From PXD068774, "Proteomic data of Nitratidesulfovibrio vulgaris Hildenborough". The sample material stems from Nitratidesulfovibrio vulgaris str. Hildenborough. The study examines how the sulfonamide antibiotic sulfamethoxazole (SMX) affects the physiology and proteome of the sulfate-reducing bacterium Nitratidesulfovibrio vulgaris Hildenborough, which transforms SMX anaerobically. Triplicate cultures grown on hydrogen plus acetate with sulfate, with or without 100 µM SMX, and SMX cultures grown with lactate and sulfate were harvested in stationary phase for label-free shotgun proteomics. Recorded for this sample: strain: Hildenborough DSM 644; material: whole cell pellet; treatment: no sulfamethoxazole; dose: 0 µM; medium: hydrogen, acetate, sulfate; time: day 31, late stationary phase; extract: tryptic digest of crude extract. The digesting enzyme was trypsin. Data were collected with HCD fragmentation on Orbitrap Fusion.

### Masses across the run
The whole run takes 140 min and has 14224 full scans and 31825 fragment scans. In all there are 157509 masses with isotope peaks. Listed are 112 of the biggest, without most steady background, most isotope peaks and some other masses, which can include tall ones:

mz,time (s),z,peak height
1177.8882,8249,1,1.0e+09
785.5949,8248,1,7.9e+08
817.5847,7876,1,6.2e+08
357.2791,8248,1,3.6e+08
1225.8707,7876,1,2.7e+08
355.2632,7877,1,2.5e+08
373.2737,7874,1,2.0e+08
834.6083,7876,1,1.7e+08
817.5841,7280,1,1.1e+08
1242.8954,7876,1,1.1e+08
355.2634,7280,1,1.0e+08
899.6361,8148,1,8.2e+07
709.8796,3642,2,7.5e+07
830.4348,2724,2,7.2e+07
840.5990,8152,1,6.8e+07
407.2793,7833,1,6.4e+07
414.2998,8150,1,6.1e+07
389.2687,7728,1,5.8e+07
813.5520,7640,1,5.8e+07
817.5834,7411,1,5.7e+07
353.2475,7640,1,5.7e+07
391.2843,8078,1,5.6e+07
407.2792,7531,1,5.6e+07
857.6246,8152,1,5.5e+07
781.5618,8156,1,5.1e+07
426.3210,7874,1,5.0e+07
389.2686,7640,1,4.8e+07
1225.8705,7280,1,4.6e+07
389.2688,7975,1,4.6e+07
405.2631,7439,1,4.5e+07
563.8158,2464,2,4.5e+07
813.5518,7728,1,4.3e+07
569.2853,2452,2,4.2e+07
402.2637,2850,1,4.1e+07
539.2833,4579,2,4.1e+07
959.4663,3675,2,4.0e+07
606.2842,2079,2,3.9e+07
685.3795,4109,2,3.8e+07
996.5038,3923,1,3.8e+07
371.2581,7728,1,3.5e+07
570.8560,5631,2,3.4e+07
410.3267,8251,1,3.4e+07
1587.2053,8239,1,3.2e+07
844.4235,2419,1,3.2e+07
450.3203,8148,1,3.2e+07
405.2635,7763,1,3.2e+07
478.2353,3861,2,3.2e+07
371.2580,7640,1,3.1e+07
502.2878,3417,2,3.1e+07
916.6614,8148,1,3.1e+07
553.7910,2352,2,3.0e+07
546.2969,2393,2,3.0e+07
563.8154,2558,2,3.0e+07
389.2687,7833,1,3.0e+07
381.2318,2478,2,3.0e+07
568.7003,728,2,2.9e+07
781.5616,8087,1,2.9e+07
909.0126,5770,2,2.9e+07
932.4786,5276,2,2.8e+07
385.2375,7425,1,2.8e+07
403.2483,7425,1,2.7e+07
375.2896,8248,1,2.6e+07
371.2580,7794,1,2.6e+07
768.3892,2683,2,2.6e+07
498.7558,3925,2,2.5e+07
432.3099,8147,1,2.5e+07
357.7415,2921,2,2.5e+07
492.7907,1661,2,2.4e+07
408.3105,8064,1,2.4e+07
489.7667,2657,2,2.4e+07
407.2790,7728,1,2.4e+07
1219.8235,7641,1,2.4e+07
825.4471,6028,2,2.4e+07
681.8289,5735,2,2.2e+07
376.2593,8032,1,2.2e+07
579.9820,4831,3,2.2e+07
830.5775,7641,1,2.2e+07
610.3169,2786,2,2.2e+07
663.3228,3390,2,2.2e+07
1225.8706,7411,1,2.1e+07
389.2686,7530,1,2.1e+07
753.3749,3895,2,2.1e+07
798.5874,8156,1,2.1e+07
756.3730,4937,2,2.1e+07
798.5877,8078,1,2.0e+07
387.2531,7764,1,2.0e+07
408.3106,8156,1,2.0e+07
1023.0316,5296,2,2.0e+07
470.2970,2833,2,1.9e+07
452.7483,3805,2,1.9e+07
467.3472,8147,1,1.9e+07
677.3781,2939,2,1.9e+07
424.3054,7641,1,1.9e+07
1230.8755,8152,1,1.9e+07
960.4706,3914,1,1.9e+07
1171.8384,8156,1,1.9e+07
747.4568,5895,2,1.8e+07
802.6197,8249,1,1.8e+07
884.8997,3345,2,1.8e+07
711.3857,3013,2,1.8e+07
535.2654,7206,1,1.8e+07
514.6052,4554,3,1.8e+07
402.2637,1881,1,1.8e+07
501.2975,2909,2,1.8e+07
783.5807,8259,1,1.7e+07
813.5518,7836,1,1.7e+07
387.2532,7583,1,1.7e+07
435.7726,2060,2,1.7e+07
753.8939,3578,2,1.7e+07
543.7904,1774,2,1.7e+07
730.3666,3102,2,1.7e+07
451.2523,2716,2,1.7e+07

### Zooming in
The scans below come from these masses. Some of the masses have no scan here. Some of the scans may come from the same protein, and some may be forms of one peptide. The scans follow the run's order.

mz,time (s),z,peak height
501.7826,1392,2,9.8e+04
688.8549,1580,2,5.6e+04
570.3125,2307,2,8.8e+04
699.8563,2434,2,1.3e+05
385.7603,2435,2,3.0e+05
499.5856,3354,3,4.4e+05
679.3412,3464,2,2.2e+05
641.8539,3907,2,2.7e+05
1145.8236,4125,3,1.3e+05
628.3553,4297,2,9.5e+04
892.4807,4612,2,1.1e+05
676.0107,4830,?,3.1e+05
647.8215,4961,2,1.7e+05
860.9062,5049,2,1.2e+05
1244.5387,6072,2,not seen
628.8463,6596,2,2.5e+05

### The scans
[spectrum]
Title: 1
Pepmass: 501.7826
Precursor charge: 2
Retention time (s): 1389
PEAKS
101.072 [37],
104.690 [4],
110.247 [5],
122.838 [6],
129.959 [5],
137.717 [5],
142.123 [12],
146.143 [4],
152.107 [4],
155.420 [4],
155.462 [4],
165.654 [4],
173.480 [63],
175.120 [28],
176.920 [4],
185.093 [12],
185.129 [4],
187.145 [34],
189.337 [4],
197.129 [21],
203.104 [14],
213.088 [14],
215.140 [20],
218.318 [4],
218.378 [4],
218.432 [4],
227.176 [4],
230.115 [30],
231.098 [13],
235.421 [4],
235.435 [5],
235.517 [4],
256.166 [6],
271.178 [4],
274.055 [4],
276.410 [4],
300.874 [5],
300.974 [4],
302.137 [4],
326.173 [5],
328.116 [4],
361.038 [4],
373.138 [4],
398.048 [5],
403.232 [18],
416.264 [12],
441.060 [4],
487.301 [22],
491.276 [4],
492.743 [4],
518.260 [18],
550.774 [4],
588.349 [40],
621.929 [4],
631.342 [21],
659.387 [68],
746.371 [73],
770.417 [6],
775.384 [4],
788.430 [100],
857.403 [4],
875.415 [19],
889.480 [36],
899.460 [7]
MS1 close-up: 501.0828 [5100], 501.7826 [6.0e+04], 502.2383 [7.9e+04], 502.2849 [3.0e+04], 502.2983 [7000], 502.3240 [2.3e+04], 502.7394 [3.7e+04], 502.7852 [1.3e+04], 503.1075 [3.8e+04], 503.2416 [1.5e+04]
Proposed peptide: LTEATAQLR, probability 99%
Peak identities: 101.072: Q immonium; 175.120: y1; 187.145: a2; 197.129: b2-H2O; 203.104: int TE-CO; 213.088: int TE-H2O; 215.140: b2; 231.098: int TE; 271.178: y2-NH3; 302.137: int TEA; 326.173: b3-H2O; 416.264: y3; 487.301: y4; 588.349: y5; 659.387: y6; 770.417: y7-H2O; 788.430: y7; 889.480: y8

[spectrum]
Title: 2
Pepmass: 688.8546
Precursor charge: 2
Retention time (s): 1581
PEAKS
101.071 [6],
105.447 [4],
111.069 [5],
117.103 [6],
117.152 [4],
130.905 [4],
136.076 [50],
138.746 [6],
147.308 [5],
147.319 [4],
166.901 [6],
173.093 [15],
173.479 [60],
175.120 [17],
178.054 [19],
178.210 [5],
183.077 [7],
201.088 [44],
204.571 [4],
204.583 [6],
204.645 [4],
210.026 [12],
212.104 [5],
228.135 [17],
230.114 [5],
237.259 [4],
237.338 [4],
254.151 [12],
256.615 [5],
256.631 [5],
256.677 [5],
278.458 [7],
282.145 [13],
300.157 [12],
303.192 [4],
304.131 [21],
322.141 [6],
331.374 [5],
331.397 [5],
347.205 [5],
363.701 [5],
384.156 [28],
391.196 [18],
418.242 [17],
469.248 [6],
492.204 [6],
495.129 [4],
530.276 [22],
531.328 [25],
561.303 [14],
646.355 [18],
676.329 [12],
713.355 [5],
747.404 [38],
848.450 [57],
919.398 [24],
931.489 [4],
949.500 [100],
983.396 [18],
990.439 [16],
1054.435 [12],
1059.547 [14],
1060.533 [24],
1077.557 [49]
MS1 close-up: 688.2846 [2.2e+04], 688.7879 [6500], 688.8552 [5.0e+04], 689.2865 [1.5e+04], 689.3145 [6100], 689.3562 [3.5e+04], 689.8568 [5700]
Proposed peptide: EAVQTTTDLATAR, probability 99%
Peak identities: 101.071: Q immonium; 173.093: a2; 175.120: y1; 183.077: b2-H2O; 201.088: b2; 212.104: int QT-H2O; 228.135: int VQ; 230.114: int QT; 282.145: b3-H2O; 300.157: b3; 347.205: y3; 418.242: y4; 530.276: y10-H2O(2+); 531.328: y5; 646.355: y6; 713.355: b7-H2O; 747.404: y7; 848.450: y8; 931.489: y9-H2O; 949.500: y9; 1059.547: y10-H2O; 1060.533: y10-NH3; 1077.557: y10

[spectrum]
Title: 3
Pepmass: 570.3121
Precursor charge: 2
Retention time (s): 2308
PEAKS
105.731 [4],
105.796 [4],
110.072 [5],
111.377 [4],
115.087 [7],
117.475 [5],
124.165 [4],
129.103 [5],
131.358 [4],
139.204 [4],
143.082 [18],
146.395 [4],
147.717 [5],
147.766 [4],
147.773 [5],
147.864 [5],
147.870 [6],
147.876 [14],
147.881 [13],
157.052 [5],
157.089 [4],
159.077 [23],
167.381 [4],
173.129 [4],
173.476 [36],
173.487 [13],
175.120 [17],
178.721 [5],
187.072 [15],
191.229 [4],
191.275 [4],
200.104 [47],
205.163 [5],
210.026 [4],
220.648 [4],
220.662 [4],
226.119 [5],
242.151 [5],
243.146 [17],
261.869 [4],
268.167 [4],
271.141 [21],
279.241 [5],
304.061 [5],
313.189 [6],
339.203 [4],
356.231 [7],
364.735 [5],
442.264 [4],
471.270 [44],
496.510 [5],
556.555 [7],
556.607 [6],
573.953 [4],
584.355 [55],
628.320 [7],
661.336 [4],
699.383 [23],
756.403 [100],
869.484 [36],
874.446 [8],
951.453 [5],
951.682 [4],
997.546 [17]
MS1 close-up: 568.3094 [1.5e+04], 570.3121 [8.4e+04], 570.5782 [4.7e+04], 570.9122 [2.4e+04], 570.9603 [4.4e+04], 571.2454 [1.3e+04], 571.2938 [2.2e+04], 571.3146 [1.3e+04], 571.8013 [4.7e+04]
Proposed peptide: AAGALGDLPQAR, probability 99%
Peak identities: 115.087: a2; 143.082: b2; 175.120: y1; 200.104: b3; 226.119: int PQ; 242.151: int GAL; 243.146: a4; 271.141: b4; 313.189: int AGAL; 339.203: int LPQ; 471.270: y4; 584.355: y5; 699.383: y6; 756.403: y7; 869.484: y8; 997.546: y10

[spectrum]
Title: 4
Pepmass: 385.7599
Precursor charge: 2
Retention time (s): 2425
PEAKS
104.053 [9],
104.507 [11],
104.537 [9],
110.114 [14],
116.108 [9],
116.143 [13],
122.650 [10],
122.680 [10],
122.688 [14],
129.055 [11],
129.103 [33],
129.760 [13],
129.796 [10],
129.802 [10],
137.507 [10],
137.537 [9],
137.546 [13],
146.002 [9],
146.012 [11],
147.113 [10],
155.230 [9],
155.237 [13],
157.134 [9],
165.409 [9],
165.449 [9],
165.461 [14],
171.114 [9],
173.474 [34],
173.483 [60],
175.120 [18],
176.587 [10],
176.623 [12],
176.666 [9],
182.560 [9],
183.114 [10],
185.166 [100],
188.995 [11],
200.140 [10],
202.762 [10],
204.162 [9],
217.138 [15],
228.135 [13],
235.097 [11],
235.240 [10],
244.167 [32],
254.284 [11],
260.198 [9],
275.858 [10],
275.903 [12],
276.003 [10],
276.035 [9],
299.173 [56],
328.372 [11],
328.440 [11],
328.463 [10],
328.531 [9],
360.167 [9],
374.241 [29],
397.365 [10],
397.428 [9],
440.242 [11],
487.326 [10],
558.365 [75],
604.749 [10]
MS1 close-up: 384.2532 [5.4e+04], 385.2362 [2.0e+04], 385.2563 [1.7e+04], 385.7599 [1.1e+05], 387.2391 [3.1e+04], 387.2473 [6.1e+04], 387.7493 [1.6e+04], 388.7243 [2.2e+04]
Proposed peptide: LVAINIK, probability 85%
Peak identities: 129.103: y1-H2O; 147.113: y1; 185.166: a2; 244.167: y4(2+); 260.198: y2; 299.173: int AIN; 374.241: y3; 487.326: y4; 558.365: y5

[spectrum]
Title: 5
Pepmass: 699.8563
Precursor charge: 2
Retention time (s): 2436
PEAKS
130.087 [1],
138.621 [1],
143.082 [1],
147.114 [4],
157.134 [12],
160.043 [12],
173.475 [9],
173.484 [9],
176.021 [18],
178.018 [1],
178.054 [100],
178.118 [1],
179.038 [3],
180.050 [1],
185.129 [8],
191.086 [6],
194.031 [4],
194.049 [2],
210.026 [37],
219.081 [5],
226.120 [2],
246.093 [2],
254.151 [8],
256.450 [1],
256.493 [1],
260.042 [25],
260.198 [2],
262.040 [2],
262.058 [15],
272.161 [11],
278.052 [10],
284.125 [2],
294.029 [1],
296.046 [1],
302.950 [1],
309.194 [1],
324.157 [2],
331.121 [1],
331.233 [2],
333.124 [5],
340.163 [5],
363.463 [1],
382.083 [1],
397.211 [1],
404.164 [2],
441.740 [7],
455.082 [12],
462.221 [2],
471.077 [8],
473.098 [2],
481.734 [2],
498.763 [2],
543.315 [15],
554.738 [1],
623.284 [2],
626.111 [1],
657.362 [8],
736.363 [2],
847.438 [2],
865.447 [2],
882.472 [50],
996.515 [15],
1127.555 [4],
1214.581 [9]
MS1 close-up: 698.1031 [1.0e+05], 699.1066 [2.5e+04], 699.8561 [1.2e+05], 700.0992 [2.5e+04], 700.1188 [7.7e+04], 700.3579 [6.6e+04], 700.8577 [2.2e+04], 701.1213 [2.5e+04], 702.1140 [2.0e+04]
Proposed peptide: ALSMNPQNPDAIK, probability 99%
Peak identities: 130.087: y1-NH3; 147.114: y1; 157.134: a2; 185.129: b2; 254.151: b3-H2O; 260.198: y2; 272.161: b3; 284.125: int PDA; 331.233: y3; 333.124: int SMN; 340.163: int NPQ; 397.211: int PDAI; 441.740: y8(2+); 498.763: y9(2+); 543.315: y5; 623.284: int PQNPDA; 657.362: y6; 865.447: y8-NH3; 882.472: y8; 996.515: y9; 1127.555: y10; 1214.581: y11

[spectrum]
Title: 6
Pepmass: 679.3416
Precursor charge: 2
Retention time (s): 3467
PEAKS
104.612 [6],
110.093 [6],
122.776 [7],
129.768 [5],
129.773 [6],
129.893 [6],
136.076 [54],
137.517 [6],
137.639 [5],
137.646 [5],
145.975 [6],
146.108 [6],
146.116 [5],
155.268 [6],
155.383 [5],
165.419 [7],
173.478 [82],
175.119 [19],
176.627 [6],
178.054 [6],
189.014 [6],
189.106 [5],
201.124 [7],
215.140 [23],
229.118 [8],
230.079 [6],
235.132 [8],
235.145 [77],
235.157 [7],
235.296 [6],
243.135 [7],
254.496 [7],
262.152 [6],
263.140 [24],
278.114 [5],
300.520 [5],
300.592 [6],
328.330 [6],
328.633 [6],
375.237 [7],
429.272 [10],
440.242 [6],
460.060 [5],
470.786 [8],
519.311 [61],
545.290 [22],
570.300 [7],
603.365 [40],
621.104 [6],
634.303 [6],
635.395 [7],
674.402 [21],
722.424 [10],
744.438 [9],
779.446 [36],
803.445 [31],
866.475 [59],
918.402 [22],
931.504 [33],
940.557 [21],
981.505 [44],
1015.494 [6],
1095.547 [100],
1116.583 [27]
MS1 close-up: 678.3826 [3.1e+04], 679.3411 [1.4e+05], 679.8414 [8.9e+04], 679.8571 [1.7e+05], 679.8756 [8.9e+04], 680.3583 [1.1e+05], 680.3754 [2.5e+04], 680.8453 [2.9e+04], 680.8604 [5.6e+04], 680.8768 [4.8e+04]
Proposed peptide: VYNDSGSFLLSR, probability 99%
Peak identities: 136.076: Y immonium; 175.119: y1; 201.124: int LS; 230.079: int ND; 235.145: a2; 262.152: y2; 263.140: b2; 278.114: int YN; 375.237: y3; 635.395: y5; 722.424: y6; 779.446: y7; 866.475: y8; 981.505: y9; 1095.547: y10
Looks chimeric with: LEGQQEAPFALR, 2+, precursor 679.86. Ions: 243.135: b2; 603.365: y5; 674.402: y6; 803.445: y7; 931.504: y8; 1116.583: y10

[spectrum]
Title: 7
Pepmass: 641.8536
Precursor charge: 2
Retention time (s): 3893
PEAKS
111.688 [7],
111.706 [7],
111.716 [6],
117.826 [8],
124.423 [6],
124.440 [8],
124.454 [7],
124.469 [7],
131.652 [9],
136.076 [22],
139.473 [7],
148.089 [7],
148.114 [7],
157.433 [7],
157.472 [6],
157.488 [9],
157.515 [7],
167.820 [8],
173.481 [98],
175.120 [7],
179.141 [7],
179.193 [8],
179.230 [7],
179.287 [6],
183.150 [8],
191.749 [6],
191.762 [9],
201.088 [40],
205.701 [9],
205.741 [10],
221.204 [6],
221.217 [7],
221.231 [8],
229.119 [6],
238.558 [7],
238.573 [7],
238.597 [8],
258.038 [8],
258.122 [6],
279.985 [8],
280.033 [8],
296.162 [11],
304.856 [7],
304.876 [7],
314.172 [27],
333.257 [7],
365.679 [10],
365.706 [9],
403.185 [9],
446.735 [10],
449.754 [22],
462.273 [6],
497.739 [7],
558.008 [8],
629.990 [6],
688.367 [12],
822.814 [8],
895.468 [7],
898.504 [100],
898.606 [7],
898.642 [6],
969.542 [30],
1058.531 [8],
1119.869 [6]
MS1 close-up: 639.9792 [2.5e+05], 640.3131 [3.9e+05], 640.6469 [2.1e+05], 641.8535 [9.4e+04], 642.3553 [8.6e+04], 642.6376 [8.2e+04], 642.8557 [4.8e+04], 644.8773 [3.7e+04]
Proposed peptide: EALAPIEEAIAR, probability 90%
Peak identities: 175.120: y1; 201.088: b2; 296.162: b3-H2O; 314.172: b3; 449.754: y8(2+); 688.367: y6; 898.504: y8; 969.542: y9

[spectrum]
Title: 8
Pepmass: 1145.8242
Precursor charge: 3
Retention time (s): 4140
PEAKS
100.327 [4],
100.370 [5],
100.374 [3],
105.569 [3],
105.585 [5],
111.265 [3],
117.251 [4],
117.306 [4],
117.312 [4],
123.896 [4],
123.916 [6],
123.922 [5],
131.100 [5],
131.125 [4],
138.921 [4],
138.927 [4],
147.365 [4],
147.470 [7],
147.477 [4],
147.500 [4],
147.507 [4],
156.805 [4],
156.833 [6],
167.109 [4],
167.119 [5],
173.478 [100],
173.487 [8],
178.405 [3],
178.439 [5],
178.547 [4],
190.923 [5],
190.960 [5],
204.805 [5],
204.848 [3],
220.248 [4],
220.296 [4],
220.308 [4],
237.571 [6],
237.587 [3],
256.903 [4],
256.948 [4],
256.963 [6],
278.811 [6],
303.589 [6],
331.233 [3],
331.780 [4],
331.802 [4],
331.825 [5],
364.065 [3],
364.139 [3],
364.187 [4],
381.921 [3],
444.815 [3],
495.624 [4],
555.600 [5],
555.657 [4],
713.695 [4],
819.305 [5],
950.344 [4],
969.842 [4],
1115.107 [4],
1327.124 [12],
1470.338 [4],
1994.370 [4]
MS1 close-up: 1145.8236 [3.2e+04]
Proposed peptide: no reliable match

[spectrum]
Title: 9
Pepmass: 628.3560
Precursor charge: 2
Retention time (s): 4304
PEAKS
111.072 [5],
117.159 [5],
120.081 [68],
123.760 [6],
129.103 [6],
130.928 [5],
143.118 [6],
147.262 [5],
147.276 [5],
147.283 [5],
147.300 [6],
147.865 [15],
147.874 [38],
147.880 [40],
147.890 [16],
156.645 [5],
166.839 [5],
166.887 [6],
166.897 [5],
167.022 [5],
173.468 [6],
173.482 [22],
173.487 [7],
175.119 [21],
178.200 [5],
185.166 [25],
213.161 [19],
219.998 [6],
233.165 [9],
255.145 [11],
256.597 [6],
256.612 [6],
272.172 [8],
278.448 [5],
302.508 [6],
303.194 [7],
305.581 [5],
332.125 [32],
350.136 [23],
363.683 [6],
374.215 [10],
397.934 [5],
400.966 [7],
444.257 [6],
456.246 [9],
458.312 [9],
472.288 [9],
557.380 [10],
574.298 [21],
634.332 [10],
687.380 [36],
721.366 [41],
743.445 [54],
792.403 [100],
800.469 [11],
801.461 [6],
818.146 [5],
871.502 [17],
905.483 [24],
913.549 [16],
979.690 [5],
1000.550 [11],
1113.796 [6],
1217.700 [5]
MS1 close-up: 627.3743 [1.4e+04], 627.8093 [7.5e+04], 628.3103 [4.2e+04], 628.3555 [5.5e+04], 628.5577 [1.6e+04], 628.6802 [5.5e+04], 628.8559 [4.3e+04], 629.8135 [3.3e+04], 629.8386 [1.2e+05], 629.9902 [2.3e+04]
Proposed peptide: AAIEALLAEGAAR, probability 90%
Peak identities: 175.119: y1; 374.215: y4; 456.246: b5; 574.298: y6; 687.380: y7; 800.469: y8; 871.502: y9; 1000.550: y10

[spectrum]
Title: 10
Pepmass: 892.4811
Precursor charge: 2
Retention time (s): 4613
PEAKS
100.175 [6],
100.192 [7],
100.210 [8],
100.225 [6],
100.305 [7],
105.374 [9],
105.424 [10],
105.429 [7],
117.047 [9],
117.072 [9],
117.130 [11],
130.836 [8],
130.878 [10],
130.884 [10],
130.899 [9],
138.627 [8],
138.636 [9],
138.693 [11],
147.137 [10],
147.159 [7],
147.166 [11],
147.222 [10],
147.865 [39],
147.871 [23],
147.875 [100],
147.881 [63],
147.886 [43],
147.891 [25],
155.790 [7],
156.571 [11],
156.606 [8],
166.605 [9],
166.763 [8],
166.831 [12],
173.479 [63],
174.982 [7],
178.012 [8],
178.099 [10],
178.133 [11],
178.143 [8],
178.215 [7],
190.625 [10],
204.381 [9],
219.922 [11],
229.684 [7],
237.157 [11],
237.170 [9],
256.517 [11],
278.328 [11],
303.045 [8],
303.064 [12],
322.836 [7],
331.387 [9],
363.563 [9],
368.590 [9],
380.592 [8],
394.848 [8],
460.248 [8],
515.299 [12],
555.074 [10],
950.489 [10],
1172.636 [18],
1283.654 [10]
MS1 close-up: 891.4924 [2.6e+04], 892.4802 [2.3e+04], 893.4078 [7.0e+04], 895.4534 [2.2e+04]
Proposed peptide: DLLAAQGLDASLTPATAR, probability 60%
Peak identities: 515.299: y5; 950.489: b10-H2O; 1172.636: y12; 1283.654: y13-NH3

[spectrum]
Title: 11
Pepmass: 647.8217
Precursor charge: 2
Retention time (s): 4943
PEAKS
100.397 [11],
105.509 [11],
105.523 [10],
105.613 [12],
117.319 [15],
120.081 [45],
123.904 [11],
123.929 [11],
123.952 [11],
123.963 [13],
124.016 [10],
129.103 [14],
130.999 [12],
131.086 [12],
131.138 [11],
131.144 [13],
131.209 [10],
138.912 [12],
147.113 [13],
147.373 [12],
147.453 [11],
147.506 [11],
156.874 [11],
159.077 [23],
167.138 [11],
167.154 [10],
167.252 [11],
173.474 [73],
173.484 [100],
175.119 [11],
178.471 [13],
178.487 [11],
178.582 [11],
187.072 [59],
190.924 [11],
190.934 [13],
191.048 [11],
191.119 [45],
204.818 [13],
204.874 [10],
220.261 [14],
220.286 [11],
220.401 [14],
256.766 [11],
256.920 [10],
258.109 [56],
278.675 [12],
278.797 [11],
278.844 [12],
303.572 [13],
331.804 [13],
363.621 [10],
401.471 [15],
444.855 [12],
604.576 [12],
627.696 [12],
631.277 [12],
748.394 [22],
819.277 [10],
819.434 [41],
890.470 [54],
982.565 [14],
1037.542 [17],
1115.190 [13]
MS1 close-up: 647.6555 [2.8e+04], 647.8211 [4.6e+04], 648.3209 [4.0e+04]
Proposed peptide: DAAFAAMEEVIK, probability 99%
Peak identities: 120.081: F immonium; 129.103: y1-H2O; 147.113: y1; 159.077: a2; 187.072: b2; 258.109: b3; 748.394: y6; 819.434: y7; 890.470: y8; 1037.542: y9

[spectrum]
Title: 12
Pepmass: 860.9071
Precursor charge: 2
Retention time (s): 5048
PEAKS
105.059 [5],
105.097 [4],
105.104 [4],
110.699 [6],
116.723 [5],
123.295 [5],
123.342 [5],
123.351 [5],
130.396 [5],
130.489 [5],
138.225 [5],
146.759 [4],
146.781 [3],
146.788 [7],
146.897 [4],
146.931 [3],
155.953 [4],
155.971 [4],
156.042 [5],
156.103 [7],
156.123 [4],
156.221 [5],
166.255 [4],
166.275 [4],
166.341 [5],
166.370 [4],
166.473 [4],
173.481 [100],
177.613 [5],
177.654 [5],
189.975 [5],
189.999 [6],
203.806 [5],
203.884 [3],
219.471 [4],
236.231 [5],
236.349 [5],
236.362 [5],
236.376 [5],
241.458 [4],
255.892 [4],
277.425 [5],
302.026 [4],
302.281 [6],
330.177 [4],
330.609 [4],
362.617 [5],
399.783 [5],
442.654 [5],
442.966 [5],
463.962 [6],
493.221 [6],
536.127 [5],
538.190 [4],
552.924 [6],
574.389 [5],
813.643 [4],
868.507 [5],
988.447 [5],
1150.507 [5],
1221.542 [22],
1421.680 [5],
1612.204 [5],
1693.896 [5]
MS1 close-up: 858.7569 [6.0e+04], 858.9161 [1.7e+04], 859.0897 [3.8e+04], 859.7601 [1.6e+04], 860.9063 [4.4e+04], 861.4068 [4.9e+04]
Proposed peptide: DALSIAEEC(cam)ITLDDR, probability 60%
Peak identities: 1150.507: y9; 1221.542: y10; 1421.680: y12

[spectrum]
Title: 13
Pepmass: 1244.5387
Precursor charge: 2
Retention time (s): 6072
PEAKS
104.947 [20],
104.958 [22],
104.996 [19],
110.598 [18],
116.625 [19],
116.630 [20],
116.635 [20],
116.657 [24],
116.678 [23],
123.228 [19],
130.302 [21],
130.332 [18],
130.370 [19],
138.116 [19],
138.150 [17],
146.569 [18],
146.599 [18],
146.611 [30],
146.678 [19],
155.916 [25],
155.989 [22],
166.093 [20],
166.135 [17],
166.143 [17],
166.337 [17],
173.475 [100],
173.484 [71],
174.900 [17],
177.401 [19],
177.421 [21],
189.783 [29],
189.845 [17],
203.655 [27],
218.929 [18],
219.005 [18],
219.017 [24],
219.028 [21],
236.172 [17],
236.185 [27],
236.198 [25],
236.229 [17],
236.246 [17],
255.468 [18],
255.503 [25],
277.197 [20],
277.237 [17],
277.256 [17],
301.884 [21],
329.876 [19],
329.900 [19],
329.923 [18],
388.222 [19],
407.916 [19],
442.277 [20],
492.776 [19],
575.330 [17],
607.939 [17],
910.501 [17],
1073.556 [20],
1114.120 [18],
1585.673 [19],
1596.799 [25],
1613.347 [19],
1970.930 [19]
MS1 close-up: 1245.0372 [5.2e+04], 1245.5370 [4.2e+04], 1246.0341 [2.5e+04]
Proposed peptide: unassigned

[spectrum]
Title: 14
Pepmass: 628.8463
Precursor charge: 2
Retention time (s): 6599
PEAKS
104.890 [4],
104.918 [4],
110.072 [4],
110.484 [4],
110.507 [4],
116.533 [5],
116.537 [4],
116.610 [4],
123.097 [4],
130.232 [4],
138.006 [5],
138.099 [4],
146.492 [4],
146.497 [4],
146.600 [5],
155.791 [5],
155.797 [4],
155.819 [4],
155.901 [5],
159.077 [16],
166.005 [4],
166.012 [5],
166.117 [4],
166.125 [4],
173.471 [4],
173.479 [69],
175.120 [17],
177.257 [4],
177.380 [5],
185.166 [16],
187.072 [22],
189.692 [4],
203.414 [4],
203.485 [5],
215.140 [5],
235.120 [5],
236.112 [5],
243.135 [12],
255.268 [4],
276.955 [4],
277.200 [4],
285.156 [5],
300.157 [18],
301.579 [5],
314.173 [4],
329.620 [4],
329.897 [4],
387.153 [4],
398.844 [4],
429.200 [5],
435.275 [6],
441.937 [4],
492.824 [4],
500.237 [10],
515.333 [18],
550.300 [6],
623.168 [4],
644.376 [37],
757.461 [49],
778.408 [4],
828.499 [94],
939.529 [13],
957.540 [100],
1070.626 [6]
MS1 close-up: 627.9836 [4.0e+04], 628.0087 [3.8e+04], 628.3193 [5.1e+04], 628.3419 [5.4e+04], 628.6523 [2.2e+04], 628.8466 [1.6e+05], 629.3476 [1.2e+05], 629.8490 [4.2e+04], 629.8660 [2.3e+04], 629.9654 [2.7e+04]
Proposed peptide: DAIEAIENLIR, probability 99%
Peak identities: 159.077: a2; 175.120: y1; 187.072: b2; 215.140: int IE-CO; 243.135: int IE; 300.157: b3; 314.173: int AIE; 429.200: b4; 500.237: b5; 515.333: y4; 644.376: y5; 757.461: y6; 828.499: y7; 939.529: y8-H2O; 957.540: y8; 1070.626: y9

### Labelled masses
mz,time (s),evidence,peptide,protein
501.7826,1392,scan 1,LTEATAQLR,TPR domain protein (Q72BQ1)
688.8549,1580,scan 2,EAVQTTTDLATAR,YhaN AAA domain-containing protein (Q72FZ4)
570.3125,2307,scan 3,AAGALGDLPQAR,YhaN AAA domain-containing protein (Q72FZ4)
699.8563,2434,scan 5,ALSMNPQNPDAIK,TPR domain protein (Q72BQ1)
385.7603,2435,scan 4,LVAINIK,TPR domain protein (Q72BQ1)
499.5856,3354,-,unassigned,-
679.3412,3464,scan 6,VYNDSGSFLLSR,TPR domain protein (Q72BQ1)
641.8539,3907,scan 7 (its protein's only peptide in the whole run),EALAPIEEAIAR,"Aminotransferase, class V (Q72E12) (rests on one peptide)"
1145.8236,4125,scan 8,unassigned,-
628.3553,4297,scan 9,AAIEALLAEGAAR,YhaN AAA domain-containing protein (Q72FZ4)
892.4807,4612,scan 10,DLLAAQGLDASLTPATAR (uncertain),"YhaN AAA domain-containing protein (Q72FZ4), if the peptide is right"
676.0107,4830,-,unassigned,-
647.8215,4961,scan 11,DAAFAAMEEVIK,TPR domain protein (Q72BQ1)
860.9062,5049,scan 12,DALSIAEEC(cam)ITLDDR (uncertain),"YhaN AAA domain-containing protein (Q72FZ4), if the peptide is right"
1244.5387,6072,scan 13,unassigned,-
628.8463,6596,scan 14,DAIEAIENLIR,TPR domain protein (Q72BQ1)

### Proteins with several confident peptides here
- Scans 1, 4, 5, 6, 11 and 14: 6 peptides of TPR domain protein (DVU_1583, Q72BQ1). These scans cover residues 64-74, 81-92, 196-204, 254-260, 432-443 and 544-556 of its 562 residues.
- Scans 2, 3 and 9: 3 peptides of YhaN AAA domain-containing protein (DVU_0069, Q72FZ4). These scans cover residues 453-464, 563-575 and 1174-1186 of its 1467 residues. Scans 10 and 12 may belong here too.